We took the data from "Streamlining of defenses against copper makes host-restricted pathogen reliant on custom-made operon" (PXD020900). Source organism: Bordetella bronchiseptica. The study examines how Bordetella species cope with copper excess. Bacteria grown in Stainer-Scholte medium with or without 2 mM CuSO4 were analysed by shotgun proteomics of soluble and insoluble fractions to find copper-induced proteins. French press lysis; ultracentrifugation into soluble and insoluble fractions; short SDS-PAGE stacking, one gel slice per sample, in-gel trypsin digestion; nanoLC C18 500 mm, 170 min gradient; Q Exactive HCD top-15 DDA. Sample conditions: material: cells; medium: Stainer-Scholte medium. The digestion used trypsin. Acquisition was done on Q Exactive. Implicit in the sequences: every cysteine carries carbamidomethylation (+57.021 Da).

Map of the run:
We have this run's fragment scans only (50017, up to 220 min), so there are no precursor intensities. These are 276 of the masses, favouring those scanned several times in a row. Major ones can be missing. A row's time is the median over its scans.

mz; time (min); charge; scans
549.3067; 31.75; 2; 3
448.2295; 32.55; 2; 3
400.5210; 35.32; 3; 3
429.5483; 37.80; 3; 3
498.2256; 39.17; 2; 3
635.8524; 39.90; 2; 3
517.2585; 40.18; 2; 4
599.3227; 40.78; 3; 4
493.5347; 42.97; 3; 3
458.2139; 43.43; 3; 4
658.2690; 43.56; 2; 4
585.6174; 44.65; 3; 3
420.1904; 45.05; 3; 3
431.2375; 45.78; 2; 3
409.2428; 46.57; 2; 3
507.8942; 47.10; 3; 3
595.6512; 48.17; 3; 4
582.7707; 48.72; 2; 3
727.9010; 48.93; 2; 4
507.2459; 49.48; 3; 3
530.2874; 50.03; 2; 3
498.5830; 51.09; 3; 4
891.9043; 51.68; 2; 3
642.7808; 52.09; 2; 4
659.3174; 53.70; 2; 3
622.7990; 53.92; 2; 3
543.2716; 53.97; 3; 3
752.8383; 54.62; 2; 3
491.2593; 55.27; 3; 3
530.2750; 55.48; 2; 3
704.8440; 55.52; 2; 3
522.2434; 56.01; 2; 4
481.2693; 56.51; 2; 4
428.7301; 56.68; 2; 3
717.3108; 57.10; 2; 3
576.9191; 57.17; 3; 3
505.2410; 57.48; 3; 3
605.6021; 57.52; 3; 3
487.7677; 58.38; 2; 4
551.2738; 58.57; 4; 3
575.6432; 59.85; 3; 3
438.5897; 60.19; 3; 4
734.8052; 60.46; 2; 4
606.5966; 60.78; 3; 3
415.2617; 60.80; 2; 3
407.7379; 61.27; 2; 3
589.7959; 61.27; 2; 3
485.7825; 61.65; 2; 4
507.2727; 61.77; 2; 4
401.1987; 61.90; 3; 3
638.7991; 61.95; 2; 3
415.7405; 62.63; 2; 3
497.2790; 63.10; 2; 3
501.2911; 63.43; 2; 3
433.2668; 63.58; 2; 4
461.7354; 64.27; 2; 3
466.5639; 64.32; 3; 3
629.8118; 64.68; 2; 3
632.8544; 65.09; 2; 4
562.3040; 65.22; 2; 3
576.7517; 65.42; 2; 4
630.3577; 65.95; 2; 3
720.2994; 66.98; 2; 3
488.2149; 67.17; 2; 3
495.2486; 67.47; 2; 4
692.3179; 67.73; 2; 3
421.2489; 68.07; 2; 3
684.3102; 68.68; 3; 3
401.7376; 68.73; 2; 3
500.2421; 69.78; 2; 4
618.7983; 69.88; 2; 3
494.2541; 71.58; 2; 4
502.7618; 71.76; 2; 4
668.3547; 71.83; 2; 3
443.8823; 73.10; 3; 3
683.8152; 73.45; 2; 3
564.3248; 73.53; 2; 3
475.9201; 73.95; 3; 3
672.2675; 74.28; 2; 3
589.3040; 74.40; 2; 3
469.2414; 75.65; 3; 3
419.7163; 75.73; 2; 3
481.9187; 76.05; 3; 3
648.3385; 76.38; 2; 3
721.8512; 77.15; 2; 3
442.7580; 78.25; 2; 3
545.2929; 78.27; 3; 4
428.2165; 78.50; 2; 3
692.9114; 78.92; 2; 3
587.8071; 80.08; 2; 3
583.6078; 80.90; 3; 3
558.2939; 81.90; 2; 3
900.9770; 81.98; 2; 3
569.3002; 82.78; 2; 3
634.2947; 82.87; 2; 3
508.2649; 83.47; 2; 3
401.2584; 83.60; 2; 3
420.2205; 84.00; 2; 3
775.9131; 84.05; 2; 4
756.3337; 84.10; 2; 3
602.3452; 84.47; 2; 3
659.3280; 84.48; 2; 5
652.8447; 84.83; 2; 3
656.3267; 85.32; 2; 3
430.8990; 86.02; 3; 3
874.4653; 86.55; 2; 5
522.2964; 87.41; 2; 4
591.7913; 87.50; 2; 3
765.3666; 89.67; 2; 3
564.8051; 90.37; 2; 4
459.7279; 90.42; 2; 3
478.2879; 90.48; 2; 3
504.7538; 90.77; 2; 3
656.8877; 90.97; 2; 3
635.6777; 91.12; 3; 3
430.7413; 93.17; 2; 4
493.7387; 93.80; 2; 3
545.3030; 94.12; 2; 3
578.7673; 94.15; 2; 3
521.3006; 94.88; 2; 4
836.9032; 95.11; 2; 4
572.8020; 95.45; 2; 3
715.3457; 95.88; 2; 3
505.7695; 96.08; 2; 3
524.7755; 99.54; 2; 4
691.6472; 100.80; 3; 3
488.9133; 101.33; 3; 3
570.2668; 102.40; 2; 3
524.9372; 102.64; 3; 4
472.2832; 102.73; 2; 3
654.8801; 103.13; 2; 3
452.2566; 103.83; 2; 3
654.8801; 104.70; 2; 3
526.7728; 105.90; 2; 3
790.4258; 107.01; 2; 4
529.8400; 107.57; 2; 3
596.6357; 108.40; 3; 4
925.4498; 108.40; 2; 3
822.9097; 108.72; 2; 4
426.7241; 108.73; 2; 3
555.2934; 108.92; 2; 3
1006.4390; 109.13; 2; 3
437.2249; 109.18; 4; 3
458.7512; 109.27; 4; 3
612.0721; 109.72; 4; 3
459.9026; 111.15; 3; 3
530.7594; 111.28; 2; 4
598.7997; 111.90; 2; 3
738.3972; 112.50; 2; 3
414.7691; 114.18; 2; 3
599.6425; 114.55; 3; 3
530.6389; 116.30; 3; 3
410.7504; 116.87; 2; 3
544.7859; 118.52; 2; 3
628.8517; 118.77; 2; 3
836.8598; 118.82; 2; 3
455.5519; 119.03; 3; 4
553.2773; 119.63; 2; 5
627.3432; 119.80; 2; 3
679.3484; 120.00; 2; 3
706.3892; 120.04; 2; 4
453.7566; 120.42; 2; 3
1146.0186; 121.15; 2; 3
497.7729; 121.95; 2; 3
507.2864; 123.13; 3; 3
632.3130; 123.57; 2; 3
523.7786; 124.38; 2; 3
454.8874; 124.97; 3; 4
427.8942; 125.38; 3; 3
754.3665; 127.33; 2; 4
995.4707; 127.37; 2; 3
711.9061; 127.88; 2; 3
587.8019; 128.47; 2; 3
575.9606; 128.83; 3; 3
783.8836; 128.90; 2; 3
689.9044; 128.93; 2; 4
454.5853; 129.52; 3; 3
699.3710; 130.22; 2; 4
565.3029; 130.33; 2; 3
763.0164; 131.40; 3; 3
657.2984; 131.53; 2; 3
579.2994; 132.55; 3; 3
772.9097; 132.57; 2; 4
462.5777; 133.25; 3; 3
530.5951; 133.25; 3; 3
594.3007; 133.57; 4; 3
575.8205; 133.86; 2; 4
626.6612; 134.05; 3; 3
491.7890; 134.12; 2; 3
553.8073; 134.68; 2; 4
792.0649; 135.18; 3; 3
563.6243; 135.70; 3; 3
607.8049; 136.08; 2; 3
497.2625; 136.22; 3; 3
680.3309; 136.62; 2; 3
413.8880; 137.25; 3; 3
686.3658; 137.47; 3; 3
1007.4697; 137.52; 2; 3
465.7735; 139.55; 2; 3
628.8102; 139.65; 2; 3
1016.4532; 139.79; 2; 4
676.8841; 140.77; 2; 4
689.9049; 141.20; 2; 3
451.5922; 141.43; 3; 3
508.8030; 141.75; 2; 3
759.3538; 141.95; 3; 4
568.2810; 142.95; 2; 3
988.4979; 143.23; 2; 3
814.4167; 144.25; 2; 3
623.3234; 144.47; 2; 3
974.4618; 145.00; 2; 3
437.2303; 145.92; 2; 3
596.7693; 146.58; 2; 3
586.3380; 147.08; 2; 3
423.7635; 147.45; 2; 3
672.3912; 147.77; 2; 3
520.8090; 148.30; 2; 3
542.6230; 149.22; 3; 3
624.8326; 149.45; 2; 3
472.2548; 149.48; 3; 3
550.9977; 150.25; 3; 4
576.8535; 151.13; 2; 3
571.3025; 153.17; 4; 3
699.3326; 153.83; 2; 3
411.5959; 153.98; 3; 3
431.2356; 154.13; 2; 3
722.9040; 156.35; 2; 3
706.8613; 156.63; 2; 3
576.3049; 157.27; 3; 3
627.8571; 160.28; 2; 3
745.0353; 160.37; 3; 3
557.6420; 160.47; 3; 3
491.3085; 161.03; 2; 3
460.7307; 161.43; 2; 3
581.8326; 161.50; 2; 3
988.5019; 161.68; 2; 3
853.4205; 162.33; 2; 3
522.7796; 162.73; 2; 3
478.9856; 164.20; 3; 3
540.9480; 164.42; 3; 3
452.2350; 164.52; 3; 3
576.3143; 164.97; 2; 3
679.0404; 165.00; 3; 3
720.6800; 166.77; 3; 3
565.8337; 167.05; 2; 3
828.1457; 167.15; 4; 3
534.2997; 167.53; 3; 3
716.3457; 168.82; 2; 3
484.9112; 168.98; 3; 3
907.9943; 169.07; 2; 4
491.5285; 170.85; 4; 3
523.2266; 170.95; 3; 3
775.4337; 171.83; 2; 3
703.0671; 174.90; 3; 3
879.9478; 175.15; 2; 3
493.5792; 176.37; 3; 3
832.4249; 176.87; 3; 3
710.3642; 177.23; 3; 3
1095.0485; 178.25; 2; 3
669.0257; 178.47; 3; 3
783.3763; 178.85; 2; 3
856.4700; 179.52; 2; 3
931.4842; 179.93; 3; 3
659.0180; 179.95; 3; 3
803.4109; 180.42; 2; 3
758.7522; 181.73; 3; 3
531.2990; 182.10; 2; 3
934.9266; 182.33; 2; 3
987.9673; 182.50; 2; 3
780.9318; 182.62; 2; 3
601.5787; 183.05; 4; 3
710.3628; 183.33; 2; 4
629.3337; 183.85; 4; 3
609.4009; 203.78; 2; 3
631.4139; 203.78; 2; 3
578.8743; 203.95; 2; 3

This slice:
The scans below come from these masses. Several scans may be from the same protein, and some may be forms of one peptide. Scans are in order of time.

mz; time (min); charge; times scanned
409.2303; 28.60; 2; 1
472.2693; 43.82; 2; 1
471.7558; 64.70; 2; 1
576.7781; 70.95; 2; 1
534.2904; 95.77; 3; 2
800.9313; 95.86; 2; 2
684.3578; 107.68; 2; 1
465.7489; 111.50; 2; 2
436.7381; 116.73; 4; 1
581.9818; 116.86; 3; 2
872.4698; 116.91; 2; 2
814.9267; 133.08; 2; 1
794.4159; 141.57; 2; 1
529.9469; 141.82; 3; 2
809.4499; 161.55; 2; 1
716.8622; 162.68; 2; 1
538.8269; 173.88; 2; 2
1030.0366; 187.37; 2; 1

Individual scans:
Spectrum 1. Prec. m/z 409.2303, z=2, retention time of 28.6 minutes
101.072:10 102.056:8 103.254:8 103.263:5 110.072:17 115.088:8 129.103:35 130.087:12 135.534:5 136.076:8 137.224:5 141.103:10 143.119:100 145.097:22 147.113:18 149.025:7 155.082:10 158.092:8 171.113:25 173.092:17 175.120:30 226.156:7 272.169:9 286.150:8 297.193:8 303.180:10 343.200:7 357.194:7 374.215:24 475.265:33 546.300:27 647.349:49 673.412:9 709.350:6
Annotated peaks:
175.120 → y1 +R
303.180 → y3 +GA
374.215 → y4 +A
475.265 → y5 +T
546.300 → y6 +A
647.349 → y7 +T
171.113 → b2 +GI
343.200 → b4 +TA
158.092 → y1-NH3
286.150 → y3-NH3
357.194 → y4-NH3
143.119 → a2
145.097 → internal TA-CO
155.082 → internal TA-H2O
173.092 → internal TA
Call: GITATAGAR (high)

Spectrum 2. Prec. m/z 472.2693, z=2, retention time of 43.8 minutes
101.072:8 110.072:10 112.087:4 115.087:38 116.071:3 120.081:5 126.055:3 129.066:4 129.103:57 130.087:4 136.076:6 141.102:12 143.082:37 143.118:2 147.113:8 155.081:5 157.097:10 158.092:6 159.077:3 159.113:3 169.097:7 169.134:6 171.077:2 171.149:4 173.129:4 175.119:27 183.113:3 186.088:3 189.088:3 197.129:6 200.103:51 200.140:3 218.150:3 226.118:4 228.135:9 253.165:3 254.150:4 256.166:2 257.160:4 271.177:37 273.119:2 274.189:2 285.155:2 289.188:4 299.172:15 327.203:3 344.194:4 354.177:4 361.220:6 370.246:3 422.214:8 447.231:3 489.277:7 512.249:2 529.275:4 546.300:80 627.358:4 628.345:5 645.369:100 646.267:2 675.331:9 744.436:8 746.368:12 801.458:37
Annotated peaks:
175.119 → y1 +R
274.189 → y2 +V
361.220 → y3 +S
489.277 → y4 +Q
546.300 → y5 +G
645.369 → y6 +V
744.436 → y7 +V
801.458 → y8 +G
143.082 → b2 +AA
200.103 → b3 +G
299.172 → b4 +V
158.092 → y1-NH3
257.160 → y2-NH3
344.194 → y3-NH3
529.275 → y5-NH3
627.358 → y6-H2O
628.345 → y6-NH3
115.087 → a2
271.177 → a4
129.066 → internal AG
129.103 → internal GV-CO
157.097 → internal GV
186.088 → internal GQ
228.135 → internal AGV
256.166 → internal GVV
273.119 → internal GQS
285.155 → internal VGQ
327.203 → internal AGVV
101.072 → Imm-Q
112.087 → Imm-R-NH3
Call: AAGVVGQSVR (high)

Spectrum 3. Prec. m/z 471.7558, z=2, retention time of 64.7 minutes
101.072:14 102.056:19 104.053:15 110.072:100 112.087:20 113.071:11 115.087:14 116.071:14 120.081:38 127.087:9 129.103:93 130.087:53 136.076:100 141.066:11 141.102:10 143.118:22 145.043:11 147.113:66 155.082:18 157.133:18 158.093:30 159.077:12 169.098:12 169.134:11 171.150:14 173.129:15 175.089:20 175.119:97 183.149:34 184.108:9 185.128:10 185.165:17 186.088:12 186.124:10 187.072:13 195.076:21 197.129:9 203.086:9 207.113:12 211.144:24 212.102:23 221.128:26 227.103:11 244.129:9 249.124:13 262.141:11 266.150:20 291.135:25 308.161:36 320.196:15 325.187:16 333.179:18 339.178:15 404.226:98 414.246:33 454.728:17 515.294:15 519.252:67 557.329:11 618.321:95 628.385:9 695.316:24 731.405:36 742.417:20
Annotated peaks:
175.119 → y1 +R
404.226 → y4 +AGT
519.252 → y5 +D
618.321 → y6 +V
731.405 → y7 +L
212.102 → b2 +NP
325.187 → b3 +L
158.093 → y1-NH3
195.076 → b2-NH3
308.161 → b3-NH3
184.108 → a2
112.087 → Imm-R-NH3
Call: NPLVDAGTR (high)

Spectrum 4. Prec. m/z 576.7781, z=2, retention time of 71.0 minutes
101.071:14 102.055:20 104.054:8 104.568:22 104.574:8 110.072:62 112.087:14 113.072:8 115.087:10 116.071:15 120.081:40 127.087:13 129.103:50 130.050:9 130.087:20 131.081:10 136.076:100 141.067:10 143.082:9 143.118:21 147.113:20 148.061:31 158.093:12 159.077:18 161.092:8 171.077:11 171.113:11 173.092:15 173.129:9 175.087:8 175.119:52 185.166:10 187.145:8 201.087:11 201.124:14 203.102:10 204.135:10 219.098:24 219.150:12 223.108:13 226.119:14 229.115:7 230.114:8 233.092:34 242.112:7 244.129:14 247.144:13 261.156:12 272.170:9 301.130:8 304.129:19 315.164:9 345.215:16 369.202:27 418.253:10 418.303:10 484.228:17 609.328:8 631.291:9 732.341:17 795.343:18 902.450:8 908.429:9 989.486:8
Annotated peaks:
175.119 → y1 +R
369.202 → y3 +GH
484.228 → y4 +N(deam)
631.291 → y5 +F
732.341 → y6 +T
902.450 → y8 +AV
989.486 → y9 +S
158.093 → y1-NH3
233.092 → b2-H2O
304.129 → b3-H2O
223.108 → a2
110.072 → Imm-H
112.087 → Imm-R-NH3
120.081 → Imm-F
136.076 → Imm-Y
Call: YSAVTFN(deam)GHR (high)

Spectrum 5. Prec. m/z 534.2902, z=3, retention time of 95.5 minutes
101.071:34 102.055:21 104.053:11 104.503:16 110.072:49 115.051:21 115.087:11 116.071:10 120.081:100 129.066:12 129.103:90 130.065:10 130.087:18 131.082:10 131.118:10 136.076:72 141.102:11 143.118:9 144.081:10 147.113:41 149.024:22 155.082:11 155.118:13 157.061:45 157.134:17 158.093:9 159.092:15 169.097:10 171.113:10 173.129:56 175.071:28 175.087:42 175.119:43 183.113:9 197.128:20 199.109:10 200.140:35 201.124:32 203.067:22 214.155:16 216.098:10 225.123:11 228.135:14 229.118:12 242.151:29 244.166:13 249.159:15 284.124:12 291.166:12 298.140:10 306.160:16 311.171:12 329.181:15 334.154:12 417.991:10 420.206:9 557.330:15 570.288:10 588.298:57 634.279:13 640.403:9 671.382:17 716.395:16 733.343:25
Annotated peaks:
147.113 → y1 +K
291.166 → y3 +GS
420.206 → y4 +E
588.298 → y6 +PA
716.395 → y7 +K
203.067 → b2 +SD
129.103 → y1-H2O
130.087 → y1-NH3
570.288 → y6-H2O
298.140 → b3-H2O
175.071 → a2
101.071 → Imm-Q
102.055 → Imm-E
Call: SDIQLNTLKPAEGSK (fairly high)

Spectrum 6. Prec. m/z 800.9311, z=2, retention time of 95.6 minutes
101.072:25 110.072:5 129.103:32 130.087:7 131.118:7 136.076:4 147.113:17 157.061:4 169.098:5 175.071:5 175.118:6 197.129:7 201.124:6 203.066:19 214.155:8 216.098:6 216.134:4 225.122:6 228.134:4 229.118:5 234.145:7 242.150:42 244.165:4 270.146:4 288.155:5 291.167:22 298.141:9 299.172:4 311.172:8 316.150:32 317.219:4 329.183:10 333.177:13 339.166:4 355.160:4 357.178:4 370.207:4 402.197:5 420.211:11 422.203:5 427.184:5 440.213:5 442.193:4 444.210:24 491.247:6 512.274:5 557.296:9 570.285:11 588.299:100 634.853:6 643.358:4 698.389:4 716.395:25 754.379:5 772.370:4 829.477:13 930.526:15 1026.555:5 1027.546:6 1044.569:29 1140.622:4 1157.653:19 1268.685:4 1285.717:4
The same neutral mass as scan 5, at another charge and at about the same time. The peaks in common include scan 5's b2, y1, y3, y4, y6 and y7.
Annotated peaks:
147.113 → y1 +K
234.145 → y2 +S
291.167 → y3 +G
420.211 → y4 +E
491.247 → y5 +A
588.299 → y6 +P
716.395 → y7 +K
829.477 → y8 +L
930.526 → y9 +T
1044.569 → y10 +N
1157.653 → y11 +L
1285.717 → y12 +Q
643.358 → y12++
203.066 → b2 +SD
316.150 → b3 +I
444.210 → b4 +Q
557.296 → b5 +L
129.103 → y1-H2O
130.087 → y1-NH3
216.134 → y2-H2O
402.197 → y4-H2O
570.285 → y6-H2O
698.389 → y7-H2O
1026.555 → y10-H2O
1027.546 → y10-NH3
1140.622 → y11-NH3
1268.685 → y12-NH3
634.853 → y12-NH3++
298.141 → b3-H2O
427.184 → b4-NH3
754.379 → b7-H2O
175.071 → a2
288.155 → a3
169.098 → internal PA
201.124 → internal DI-CO
214.155 → internal IQ-CO
216.098 → internal NT
228.134 → internal LN
229.118 → internal DI
242.150 → internal IQ
311.172 → internal LNT-H2O
329.183 → internal LNT
355.160 → internal PAEG
357.178 → internal DIQ
442.193 → internal PAEGS
101.072 → Imm-Q
Call: SDIQLNTLKPAEGSK (high)

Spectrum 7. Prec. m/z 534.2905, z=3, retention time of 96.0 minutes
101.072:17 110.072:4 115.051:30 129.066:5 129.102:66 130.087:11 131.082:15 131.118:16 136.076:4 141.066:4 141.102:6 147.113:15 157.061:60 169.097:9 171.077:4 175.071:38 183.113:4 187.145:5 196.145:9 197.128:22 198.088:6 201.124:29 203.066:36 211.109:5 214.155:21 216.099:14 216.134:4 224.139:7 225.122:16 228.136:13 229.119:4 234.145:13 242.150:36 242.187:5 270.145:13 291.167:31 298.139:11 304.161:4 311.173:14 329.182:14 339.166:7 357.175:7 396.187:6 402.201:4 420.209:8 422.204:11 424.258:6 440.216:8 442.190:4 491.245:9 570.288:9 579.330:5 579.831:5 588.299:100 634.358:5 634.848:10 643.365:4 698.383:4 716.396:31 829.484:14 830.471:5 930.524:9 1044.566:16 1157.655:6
Same precursor as scan 5. Shared peaks include that scan's b2, y1, y3, y4, y6 and y7.
Annotated peaks:
147.113 → y1 +K
234.145 → y2 +S
291.167 → y3 +G
420.209 → y4 +E
491.245 → y5 +A
588.299 → y6 +P
716.396 → y7 +K
829.484 → y8 +L
930.524 → y9 +T
1044.566 → y10 +N
1157.655 → y11 +L
579.330 → y11++
643.365 → y12++ +Q
203.066 → b2 +SD
129.102 → y1-H2O
130.087 → y1-NH3
216.134 → y2-H2O
402.201 → y4-H2O
570.288 → y6-H2O
698.383 → y7-H2O
634.358 → y12-H2O++
634.848 → y12-NH3++
298.139 → b3-H2O
175.071 → a2
141.102 → internal PA-CO
169.097 → internal PA
198.088 → internal NT-H2O
201.124 → internal DI-CO
214.155 → internal IQ-CO
216.099 → internal NT
228.136 → internal LN
229.119 → internal DI
242.150 → internal IQ
242.187 → internal LK
311.173 → internal LNT-H2O
329.182 → internal LNT
357.175 → internal DIQ
442.190 → internal PAEGS
101.072 → Imm-Q
579.831 → y11++ iso1
Call: SDIQLNTLKPAEGSK (high)

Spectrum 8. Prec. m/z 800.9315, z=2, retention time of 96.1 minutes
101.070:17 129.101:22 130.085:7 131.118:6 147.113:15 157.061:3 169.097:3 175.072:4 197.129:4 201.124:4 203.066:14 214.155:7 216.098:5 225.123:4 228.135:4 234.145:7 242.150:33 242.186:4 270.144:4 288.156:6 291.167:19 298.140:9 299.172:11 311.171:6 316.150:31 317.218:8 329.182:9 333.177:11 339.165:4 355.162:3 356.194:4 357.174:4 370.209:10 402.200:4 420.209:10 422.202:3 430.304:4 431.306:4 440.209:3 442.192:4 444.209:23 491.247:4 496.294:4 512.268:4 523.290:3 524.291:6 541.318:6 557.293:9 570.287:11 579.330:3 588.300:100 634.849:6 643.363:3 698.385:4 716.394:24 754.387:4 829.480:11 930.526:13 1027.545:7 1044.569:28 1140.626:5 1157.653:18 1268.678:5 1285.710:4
The same neutral mass as scan 5, in a different charge state. Recurring here: scan 5's b2, y1, y3, y4, y6 and y7.
Annotated peaks:
147.113 → y1 +K
234.145 → y2 +S
291.167 → y3 +G
420.209 → y4 +E
491.247 → y5 +A
588.300 → y6 +P
716.394 → y7 +K
829.480 → y8 +L
930.526 → y9 +T
1044.569 → y10 +N
1157.653 → y11 +L
579.330 → y11++
1285.710 → y12 +Q
643.363 → y12++
203.066 → b2 +SD
316.150 → b3 +I
444.209 → b4 +Q
557.293 → b5 +L
129.101 → y1-H2O
130.085 → y1-NH3
402.200 → y4-H2O
570.287 → y6-H2O
698.385 → y7-H2O
1027.545 → y10-NH3
1140.626 → y11-NH3
1268.678 → y12-NH3
634.849 → y12-NH3++
298.140 → b3-H2O
175.072 → a2
288.156 → a3
169.097 → internal PA
214.155 → internal IQ-CO
216.098 → internal NT
228.135 → internal LN
242.150 → internal IQ
242.186 → internal LK
311.171 → internal LNT-H2O
329.182 → internal LNT
355.162 → internal PAEG
356.194 → internal QLN
442.192 → internal PAEGS
101.070 → Imm-Q
Call: SDIQLNTLKPAEGSK (high)

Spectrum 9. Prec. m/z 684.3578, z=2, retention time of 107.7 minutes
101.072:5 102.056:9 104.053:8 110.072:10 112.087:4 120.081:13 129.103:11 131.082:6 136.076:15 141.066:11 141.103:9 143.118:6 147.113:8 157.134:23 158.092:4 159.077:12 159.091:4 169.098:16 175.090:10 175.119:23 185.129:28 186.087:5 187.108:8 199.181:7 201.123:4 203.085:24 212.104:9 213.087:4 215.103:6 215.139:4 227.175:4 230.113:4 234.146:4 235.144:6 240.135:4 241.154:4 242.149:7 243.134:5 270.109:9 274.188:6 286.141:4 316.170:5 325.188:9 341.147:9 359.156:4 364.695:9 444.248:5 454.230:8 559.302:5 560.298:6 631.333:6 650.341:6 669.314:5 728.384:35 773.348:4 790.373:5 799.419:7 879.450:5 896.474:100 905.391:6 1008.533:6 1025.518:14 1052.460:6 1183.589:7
Annotated peaks:
175.119 → y1 +R
560.298 → y4 +AQW
631.333 → y5 +A
728.384 → y6 +P
364.695 → y6++
799.419 → y7 +A
896.474 → y8 +P
1025.518 → y9 +E
1183.589 → y11 +GT
185.129 → b2 +LA
242.149 → b3 +G
879.450 → b10
158.092 → y1-NH3
325.188 → b4-H2O
454.230 → b5-H2O
157.134 → a2
131.082 → internal GT-CO
141.066 → internal GT-H2O
141.103 → internal PA-CO
159.077 → internal GT
169.098 → internal PA
212.104 → internal AGT-H2O
230.113 → internal AGT
240.135 → internal APA
359.156 → internal AGTE
101.072 → Imm-Q
102.056 → Imm-E
112.087 → Imm-R-NH3
159.091 → Imm-W
Call: LAGTEPAPAAQWR (high)

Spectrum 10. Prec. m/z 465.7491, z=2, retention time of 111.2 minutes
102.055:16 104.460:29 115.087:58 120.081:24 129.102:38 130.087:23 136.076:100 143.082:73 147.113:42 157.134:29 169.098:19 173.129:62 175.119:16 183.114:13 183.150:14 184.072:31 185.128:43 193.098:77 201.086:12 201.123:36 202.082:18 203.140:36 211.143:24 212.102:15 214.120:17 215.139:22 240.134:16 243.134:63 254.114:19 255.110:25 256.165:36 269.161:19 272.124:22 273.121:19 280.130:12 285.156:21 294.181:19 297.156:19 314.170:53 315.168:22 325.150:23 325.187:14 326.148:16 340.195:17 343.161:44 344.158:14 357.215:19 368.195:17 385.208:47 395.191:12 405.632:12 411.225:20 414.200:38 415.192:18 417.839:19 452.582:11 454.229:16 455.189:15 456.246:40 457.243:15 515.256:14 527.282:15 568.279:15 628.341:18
Annotated peaks:
203.140 → y2 +LA
143.082 → b2 +AA
256.165 → b3 +I
385.208 → b4 +E
456.246 → b5 +A
527.282 → b6 +A
185.128 → y2-H2O
115.087 → a2
357.215 → a4
102.055 → Imm-E
Call: AAIEAAGGSLA (fairly high)

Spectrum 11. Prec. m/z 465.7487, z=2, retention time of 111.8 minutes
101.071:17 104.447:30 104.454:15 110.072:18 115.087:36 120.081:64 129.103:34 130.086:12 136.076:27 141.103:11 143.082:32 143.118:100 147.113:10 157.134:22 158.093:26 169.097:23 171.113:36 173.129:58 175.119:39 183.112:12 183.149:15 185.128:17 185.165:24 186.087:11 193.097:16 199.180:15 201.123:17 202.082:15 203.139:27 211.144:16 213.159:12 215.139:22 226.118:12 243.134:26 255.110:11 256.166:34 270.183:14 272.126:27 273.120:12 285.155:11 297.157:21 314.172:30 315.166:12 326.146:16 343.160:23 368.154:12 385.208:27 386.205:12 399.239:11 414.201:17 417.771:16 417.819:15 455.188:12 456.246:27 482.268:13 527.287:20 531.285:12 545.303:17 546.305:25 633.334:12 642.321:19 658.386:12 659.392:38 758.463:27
Same precursor as scan 10. Recurring here: that scan's b2, b3, b4, b5, b6 and y2.
Annotated peaks:
203.139 → y2 +LA
143.082 → b2 +AA
256.166 → b3 +I
385.208 → b4 +E
456.246 → b5 +A
527.287 → b6 +A
185.128 → y2-H2O
386.205 → y5-H2O
115.087 → a2
Call: AAIEAAGGSLA (fairly high)

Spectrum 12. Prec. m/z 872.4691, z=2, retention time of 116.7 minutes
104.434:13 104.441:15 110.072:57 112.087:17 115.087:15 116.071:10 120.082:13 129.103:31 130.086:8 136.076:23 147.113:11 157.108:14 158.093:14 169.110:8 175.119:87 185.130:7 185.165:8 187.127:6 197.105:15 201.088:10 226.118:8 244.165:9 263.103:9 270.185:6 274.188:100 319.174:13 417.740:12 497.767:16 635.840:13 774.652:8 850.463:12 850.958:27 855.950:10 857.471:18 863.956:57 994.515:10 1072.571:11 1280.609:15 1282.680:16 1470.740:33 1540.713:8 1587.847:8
Annotated peaks:
175.119 → y1 +R
274.188 → y2 +V
1072.571 → y9
1282.680 → y11 +PL
1587.847 → y14 +GFT
857.471 → b8
994.515 → b9 +H
497.767 → b9++
635.840 → b11++ +LY
1470.740 → b13 +AE
157.108 → y1-H2O
158.093 → y1-NH3
197.105 → b2-NH3
863.956 → p-NH3++
201.088 → internal AE
110.072 → Imm-H
112.087 → Imm-R-NH3
120.082 → Imm-F
136.076 → Imm-Y
Call: RGFTPLGQHLYAEVR (high)

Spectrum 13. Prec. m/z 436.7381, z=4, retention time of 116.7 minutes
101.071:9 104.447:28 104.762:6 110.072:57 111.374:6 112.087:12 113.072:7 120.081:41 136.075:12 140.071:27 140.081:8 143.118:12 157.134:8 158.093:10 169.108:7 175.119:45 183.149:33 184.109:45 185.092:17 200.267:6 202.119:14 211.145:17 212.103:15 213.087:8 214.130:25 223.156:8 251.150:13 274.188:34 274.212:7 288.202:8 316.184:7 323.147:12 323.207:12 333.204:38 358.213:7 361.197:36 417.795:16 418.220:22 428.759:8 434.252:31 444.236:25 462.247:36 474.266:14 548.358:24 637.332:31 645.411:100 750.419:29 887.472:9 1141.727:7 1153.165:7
Annotated peaks:
175.119 → y1 +R
274.188 → y2 +V
202.119 → y3++ +E
474.266 → y4 +A
637.332 → y5 +Y
750.419 → y6 +L
887.472 → y7 +H
444.236 → y7++
214.130 → b2 +RG
361.197 → b3 +F
462.247 → b4 +T
158.093 → y1-NH3
333.204 → a3
434.252 → a4
183.149 → internal PL-CO
211.145 → internal PL
223.156 → internal HL-CO
251.150 → internal HL
323.147 → internal GQH
101.071 → Imm-Q
110.072 → Imm-H
112.087 → Imm-R-NH3
120.081 → Imm-F
136.075 → Imm-Y
Call: RGFTPLGQHLYAEVR (high)

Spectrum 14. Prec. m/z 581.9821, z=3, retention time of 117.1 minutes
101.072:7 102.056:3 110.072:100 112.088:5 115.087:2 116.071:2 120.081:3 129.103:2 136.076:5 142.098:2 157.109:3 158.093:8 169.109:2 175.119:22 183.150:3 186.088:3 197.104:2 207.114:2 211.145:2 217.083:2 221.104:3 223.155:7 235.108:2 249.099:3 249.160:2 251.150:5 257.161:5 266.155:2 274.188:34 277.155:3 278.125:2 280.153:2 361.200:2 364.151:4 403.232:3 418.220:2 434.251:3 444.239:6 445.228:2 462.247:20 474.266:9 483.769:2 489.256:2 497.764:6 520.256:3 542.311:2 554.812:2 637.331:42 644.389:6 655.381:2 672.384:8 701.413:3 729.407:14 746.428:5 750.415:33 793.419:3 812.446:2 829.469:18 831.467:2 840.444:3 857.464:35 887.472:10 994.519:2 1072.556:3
The same neutral mass as scan 12, in a different charge state and at about the same time. Recurring here: scan 12's b8, b9, b9++, y1, y2 and y9.
Annotated peaks:
175.119 → y1 +R
274.188 → y2 +V
403.232 → y3 +E
474.266 → y4 +A
637.331 → y5 +Y
750.415 → y6 +L
887.472 → y7 +H
444.239 → y7++
1072.556 → y9 +GQ
361.200 → b3 +RGF
462.247 → b4 +T
280.153 → b5++ +P
672.384 → b6 +L
729.407 → b7 +G
857.464 → b8 +Q
994.519 → b9 +H
497.764 → b9++
157.109 → y1-H2O
158.093 → y1-NH3
257.161 → y2-NH3
197.104 → b2-NH3
840.444 → b8-NH3
489.256 → b9-NH3++
434.251 → a4
644.389 → a6
701.413 → a7
829.469 → a8
183.150 → internal PL-CO
186.088 → internal GQ
207.114 → internal YA-CO
211.145 → internal PL
223.155 → internal HL-CO
235.108 → internal YA
249.160 → internal LY-CO
251.150 → internal HL
277.155 → internal LY
364.151 → internal YAE
101.072 → Imm-Q
102.056 → Imm-E
110.072 → Imm-H
112.088 → Imm-R-NH3
120.081 → Imm-F
136.076 → Imm-Y
Call: RGFTPLGQHLYAEVR (high)

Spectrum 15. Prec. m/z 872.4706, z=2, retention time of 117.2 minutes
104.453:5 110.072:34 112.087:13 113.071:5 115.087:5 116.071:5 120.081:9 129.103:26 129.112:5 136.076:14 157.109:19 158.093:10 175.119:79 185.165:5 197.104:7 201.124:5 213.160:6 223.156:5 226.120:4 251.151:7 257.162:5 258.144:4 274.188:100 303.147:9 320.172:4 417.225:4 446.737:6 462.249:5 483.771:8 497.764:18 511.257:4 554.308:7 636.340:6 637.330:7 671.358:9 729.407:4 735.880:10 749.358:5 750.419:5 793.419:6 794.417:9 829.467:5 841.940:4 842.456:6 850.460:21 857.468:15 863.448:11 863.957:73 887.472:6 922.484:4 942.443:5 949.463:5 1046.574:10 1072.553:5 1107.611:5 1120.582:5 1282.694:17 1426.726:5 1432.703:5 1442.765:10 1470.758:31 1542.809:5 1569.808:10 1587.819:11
Same neutral mass as scan 14, in a different charge state and at about the same time. Recurring here: scan 14's b8, b9++, y1, y2, y5, y6, y7 and y9.
Annotated peaks:
175.119 → y1 +R
274.188 → y2 +V
637.330 → y5 +YAE
750.419 → y6 +L
887.472 → y7 +H
1072.553 → y9 +GQ
1282.694 → y11 +PL
1587.819 → y14 +GFT
794.417 → y14++
462.249 → b4
729.407 → b7 +PLG
857.468 → b8 +Q
497.764 → b9++ +H
1107.611 → b10 +L
554.308 → b10++
671.358 → b12++ +YA
1470.758 → b13 +E
735.880 → b13++
1569.808 → b14 +V
157.109 → y1-H2O
158.093 → y1-NH3
257.162 → y2-NH3
197.104 → b2-NH3
129.112 → a1
829.467 → a8
1442.765 → a13
863.957 → p-NH3++
223.156 → internal HL-CO
251.151 → internal HL
110.072 → Imm-H
112.087 → Imm-R-NH3
120.081 → Imm-F
136.076 → Imm-Y
Call: RGFTPLGQHLYAEVR (high)

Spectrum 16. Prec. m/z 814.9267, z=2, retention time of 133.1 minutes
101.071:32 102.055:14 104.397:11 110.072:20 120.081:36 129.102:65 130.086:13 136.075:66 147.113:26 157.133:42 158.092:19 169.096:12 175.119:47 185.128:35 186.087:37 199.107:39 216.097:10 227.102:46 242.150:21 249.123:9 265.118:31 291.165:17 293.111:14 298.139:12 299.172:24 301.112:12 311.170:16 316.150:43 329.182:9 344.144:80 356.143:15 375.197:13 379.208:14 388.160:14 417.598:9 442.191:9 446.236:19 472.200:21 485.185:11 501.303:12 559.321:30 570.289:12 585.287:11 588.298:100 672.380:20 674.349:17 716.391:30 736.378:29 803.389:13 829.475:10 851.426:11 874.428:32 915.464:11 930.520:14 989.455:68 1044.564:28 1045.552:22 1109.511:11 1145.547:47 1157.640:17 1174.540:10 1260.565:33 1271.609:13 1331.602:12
Compared with scan 7, the neutral mass is about 27.99 Da heavier. The peaks in common include that scan's y1, y3, y6, y7, y8, y9, y10 and y11.
Annotated peaks:
147.113 → y1 +K
291.165 → y3 +GS
588.298 → y6 +PAE
716.391 → y7 +K
829.475 → y8 +L
930.520 → y9 +T
1044.564 → y10 +N
1157.640 → y11 +L
344.144 → b3 +(fo)-SDI
472.200 → b4 +Q
585.287 → b5 +L
129.102 → y1-H2O
130.086 → y1-NH3
570.289 → y6-H2O
316.150 → a3
298.139 → internal PAE
311.170 → internal LNT-H2O
329.182 → internal LNT
442.191 → internal PAEGS
101.071 → Imm-Q
102.055 → Imm-E
Call: (fo)-SDIQLNTLKPAEGSK (medium)

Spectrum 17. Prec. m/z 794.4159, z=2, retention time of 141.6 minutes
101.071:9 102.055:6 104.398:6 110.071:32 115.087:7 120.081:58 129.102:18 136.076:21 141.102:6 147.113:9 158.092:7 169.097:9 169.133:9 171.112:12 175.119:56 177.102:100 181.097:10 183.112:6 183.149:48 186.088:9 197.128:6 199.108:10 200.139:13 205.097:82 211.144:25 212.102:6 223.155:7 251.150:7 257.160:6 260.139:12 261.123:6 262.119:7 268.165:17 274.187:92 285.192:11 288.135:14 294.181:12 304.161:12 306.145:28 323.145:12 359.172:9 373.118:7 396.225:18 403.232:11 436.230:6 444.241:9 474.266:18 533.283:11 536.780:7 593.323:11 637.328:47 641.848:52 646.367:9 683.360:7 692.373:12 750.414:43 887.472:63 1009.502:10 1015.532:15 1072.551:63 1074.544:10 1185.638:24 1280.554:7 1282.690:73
Against scan 13, the neutral mass is about 156.11 Da lighter. The peaks in common include that scan's y1, y2, y4, y5, y6, y7 and y7++. Shifted by that mass: scan 13's b3 to 205.097 (b2 here), b4 to 306.145 (b3 here).
Annotated peaks:
175.119 → y1 +R
274.187 → y2 +V
403.232 → y3 +E
474.266 → y4 +A
637.328 → y5 +Y
750.414 → y6 +L
887.472 → y7 +H
444.241 → y7++
1015.532 → y8 +Q
1072.551 → y9 +G
536.780 → y9++
1185.638 → y10 +L
593.323 → y10++
1282.690 → y11 +P
641.848 → y11++
692.373 → y12++ +T
205.097 → b2 +GF
306.145 → b3 +T
158.092 → y1-NH3
257.160 → y2-NH3
288.135 → b3-H2O
177.102 → a2
171.112 → internal LG
181.097 → internal TP-H2O
183.149 → internal PL-CO
186.088 → internal GQ
199.108 → internal TP
211.144 → internal PL
223.155 → internal HL-CO
251.150 → internal HL
268.165 → internal PLG
323.145 → internal GQH
396.225 → internal PLGQ
436.230 → internal LGQH
533.283 → internal PLGQH
646.367 → internal PLGQHL
101.071 → Imm-Q
102.055 → Imm-E
110.071 → Imm-H
120.081 → Imm-F
136.076 → Imm-Y
Call: GFTPLGQHLYAEVR (high)

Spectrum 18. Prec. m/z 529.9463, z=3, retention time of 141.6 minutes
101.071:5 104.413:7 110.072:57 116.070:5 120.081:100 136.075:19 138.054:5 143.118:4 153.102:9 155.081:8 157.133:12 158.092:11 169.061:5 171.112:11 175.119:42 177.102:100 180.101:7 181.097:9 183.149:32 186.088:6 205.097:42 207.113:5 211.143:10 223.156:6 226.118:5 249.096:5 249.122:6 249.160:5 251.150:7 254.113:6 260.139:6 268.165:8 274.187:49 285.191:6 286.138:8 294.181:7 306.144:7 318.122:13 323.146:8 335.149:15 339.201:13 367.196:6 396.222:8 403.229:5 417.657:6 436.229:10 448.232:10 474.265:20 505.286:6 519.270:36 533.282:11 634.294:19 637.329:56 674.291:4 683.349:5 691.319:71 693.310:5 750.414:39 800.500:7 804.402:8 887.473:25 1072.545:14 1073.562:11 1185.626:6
The same neutral mass as scan 17, at another charge and at about the same time. Shared peaks include that scan's y1, y2, y3, y4, y5, y6, y7 and y9.
Annotated peaks:
175.119 → y1 +R
274.187 → y2 +V
403.229 → y3 +E
474.265 → y4 +A
637.329 → y5 +Y
750.414 → y6 +L
887.473 → y7 +H
1072.545 → y9 +GQ
205.097 → b2 +GF
306.144 → b3 +T
158.092 → y1-NH3
367.196 → y6-NH3++
683.349 → b7-H2O
177.102 → a2
143.118 → internal LG-CO
171.112 → internal LG
183.149 → internal PL-CO
186.088 → internal GQ
211.143 → internal PL
223.156 → internal HL-CO
249.122 → internal FT
251.150 → internal HL
268.165 → internal PLG
323.146 → internal GQH
396.222 → internal PLGQ
436.229 → internal LGQH
533.282 → internal PLGQH
101.071 → Imm-Q
110.072 → Imm-H
120.081 → Imm-F
136.075 → Imm-Y
Call: GFTPLGQHLYAEVR (high)

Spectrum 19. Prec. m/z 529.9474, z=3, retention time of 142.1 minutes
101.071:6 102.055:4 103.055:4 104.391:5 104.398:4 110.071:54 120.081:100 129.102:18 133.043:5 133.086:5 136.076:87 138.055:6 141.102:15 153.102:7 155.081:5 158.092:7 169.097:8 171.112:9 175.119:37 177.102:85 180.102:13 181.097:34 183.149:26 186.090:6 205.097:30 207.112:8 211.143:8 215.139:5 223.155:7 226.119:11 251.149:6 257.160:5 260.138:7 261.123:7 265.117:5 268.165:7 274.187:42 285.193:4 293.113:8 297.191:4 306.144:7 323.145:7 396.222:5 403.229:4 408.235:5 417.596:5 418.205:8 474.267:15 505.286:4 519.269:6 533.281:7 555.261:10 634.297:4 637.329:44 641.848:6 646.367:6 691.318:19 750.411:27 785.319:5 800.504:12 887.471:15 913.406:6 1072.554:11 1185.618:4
The same neutral mass as scan 17, in a different charge state. Shared peaks include scan 17's y2, y3, y4, y5, y6, y7, y9 and y11++.
Annotated peaks:
175.119 → y1 +R
274.187 → y2 +V
403.229 → y3 +E
474.267 → y4 +A
637.329 → y5 +Y
750.411 → y6 +L
887.471 → y7 +H
1072.554 → y9 +GQ
641.848 → y11++ +PL
205.097 → b2 +GF
306.144 → b3 +T
158.092 → y1-NH3
257.160 → y2-NH3
177.102 → a2
171.112 → internal LG
183.149 → internal PL-CO
211.143 → internal PL
223.155 → internal HL-CO
251.149 → internal HL
268.165 → internal PLG
323.145 → internal GQH
396.222 → internal PLGQ
533.281 → internal PLGQH
646.367 → internal PLGQHL
101.071 → Imm-Q
102.055 → Imm-E
110.071 → Imm-H
120.081 → Imm-F
136.076 → Imm-Y
Call: GFTPLGQHLYAEVR (high)

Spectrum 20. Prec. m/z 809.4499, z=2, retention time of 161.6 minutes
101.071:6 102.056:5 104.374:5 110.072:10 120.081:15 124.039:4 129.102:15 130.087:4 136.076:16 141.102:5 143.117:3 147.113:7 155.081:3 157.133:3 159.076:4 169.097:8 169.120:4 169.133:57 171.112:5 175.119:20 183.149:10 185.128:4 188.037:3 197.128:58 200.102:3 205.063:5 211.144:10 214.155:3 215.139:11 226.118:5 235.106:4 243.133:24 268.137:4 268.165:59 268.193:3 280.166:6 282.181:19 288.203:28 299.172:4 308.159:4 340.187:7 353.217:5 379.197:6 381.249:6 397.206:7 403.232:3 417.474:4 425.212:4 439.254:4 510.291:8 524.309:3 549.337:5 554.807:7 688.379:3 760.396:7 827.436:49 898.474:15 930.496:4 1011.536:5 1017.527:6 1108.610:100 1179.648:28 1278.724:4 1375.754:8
Annotated peaks:
175.119 → y1 +R
288.203 → y2 +L
403.232 → y3 +D
827.436 → y7
898.474 → y8 +A
1108.610 → y10 +PL
554.807 → y10++
1179.648 → y11 +A
1278.724 → y12 +V
243.133 → b2 +IE
340.187 → b3 +P
439.254 → b4 +V
510.291 → b5 +A
215.139 → a2
141.102 → internal AP-CO
143.117 → internal VA-CO
157.133 → internal LA-CO
169.097 → internal AP
169.133 → internal PV-CO
171.112 → internal VA
183.149 → internal PL-CO
185.128 → internal LA
197.128 → internal PV
200.102 → internal QA
211.144 → internal PL
226.118 → internal PQ
268.165 → internal PVA
282.181 → internal APL
353.217 → internal APLA
381.249 → internal VAPL
397.206 → internal EPVA
425.212 → internal PQAQ
549.337 → internal PVAPLA
101.071 → Imm-Q
102.056 → Imm-E
Call: IEPVAPLAPQAQDLR (high)

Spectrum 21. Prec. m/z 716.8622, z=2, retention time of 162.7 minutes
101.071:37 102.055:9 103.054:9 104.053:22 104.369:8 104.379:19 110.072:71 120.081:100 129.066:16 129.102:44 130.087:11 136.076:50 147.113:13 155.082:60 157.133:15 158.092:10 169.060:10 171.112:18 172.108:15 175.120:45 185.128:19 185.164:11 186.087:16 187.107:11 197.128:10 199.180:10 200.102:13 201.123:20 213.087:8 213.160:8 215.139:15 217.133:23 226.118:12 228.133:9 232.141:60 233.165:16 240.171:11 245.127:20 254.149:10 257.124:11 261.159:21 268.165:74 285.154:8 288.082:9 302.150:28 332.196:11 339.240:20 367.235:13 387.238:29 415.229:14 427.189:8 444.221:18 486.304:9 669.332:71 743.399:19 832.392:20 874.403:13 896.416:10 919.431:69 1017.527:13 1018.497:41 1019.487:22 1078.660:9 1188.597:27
Annotated peaks:
175.120 → y1 +R
232.141 → y2 +G
444.221 → y4 +PD
669.332 → y6 +PQ
832.392 → y7 +Y
919.431 → y8 +S
1018.497 → y9 +V
1188.597 → y11 +GL
245.127 → b2 +FP
302.150 → b3 +G
415.229 → b4 +L
158.092 → y1-NH3
427.189 → y4-NH3
217.133 → a2
387.238 → a4
155.082 → internal PG
171.112 → internal GL
185.164 → internal LV-CO
187.107 → internal VS
213.087 → internal PD
213.160 → internal LV
226.118 → internal PQ
268.165 → internal PGL
367.235 → internal PGLV
101.071 → Imm-Q
120.081 → Imm-F
136.076 → Imm-Y
Call: FPGLVSYPQPDGR (high)

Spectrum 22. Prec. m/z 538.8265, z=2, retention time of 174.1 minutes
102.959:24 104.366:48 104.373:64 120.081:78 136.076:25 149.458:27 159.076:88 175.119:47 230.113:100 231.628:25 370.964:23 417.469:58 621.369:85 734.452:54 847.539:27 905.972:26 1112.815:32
Annotated peaks:
175.119 → y1 +R
621.369 → y5
734.452 → y6 +L
847.539 → y7 +L
159.076 → b2 +TG
230.113 → b3 +A
120.081 → Imm-F
Call: TGALLFVTVR (high)

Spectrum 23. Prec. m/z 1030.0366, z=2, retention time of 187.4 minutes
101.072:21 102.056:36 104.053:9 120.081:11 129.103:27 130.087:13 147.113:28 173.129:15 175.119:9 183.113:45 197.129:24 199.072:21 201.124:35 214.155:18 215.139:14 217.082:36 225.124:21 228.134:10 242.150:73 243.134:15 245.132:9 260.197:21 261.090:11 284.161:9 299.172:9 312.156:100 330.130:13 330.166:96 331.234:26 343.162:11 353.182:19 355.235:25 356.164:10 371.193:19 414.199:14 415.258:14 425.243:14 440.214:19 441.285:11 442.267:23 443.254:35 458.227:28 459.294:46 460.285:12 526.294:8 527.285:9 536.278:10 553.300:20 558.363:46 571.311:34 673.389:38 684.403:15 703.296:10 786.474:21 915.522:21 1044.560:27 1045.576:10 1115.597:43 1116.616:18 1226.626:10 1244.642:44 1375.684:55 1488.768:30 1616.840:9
Annotated peaks:
147.113 → y1 +K
260.197 → y2 +L
331.234 → y3 +A
459.294 → y4 +Q
558.363 → y5 +V
673.389 → y6 +D
786.474 → y7 +I
915.522 → y8 +E
1044.560 → y9 +E
1115.597 → y10 +A
1244.642 → y11 +E
1375.684 → y12 +M
1488.768 → y13 +L
201.124 → b2 +LS
330.166 → b3 +E
443.254 → b4 +L
571.311 → b5 +Q
129.103 → y1-H2O
130.087 → y1-NH3
441.285 → y4-H2O
442.267 → y4-NH3
1226.626 → y11-H2O
183.113 → b2-H2O
312.156 → b3-H2O
425.243 → b4-H2O
553.300 → b5-H2O
173.129 → a2
415.258 → a4
199.072 → internal SE-H2O
214.155 → internal LQ-CO
215.139 → internal EL-CO
217.082 → internal SE
225.124 → internal EL-H2O
228.134 → internal VQ
242.150 → internal LQ
243.134 → internal EL
245.132 → internal LM
261.090 → internal ME
299.172 → internal VQA
330.130 → internal EAE
343.162 → internal DVQ
353.182 → internal ELQ-H2O
355.235 → internal LQL
371.193 → internal ELQ
414.199 → internal DVQA
458.227 → internal SELQ
101.072 → Imm-Q
102.056 → Imm-E
104.053 → Imm-M
Call: LSELQLMEAEEIDVQALK (high)

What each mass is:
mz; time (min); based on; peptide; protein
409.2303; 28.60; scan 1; GITATAGAR; rplO
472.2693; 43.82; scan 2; AAGVVGQSVR; rplO
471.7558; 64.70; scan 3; NPLVDAGTR; murB
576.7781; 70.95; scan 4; YSAVTFN(deam)GHR; Dehydratase MaoC metal-binding domain protein (A0ABR4RB27)
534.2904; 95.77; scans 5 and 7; SDIQLNTLKPAEGSK; rplO
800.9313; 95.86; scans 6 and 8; SDIQLNTLKPAEGSK; rplO
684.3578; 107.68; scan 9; LAGTEPAPAAQWR; Dehydratase MaoC metal-binding domain protein (A0ABR4RB27)
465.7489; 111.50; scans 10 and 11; AAIEAAGGSLA; rplO
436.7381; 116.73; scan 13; RGFTPLGQHLYAEVR; rplO
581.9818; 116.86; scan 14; RGFTPLGQHLYAEVR; rplO
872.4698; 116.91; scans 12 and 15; RGFTPLGQHLYAEVR; rplO
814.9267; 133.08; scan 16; (fo)-SDIQLNTLKPAEGSK (uncertain); rplO, if the peptide is right
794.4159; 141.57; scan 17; GFTPLGQHLYAEVR; rplO
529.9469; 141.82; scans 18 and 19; GFTPLGQHLYAEVR; rplO
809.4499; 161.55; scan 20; IEPVAPLAPQAQDLR; murB
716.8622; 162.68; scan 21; FPGLVSYPQPDGR; murB
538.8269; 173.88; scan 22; TGALLFVTVR; Dehydratase MaoC metal-binding domain protein (A0ABR4RB27)
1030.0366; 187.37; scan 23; LSELQLMEAEEIDVQALK; rplO

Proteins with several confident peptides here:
- Scans 1, 2, 5, 6, 7, 8, 10, 11, 12, 13, 14, 15, 17, 18, 19 and 23: 7 peptides of Large ribosomal subunit protein uL15 (rplO, Q7WRA4). These scans cover residues 2-16, 67-109 and 127-146 of its 146 residues. Scan 16 may belong here too.
- Scans 3, 20 and 21: 3 peptides of UDP-N-acetylenolpyruvoylglucosamine reductase (murB, Q7WGH4). These scans cover residues 10-24, 254-262 and 269-281 of its 353 residues.
- Scans 4, 9 and 22: 3 peptides of Dehydratase MaoC metal-binding domain protein (L490_3901, A0ABR4RB27). These scans cover residues 116-125, 152-164 and 177-186 of its 276 residues.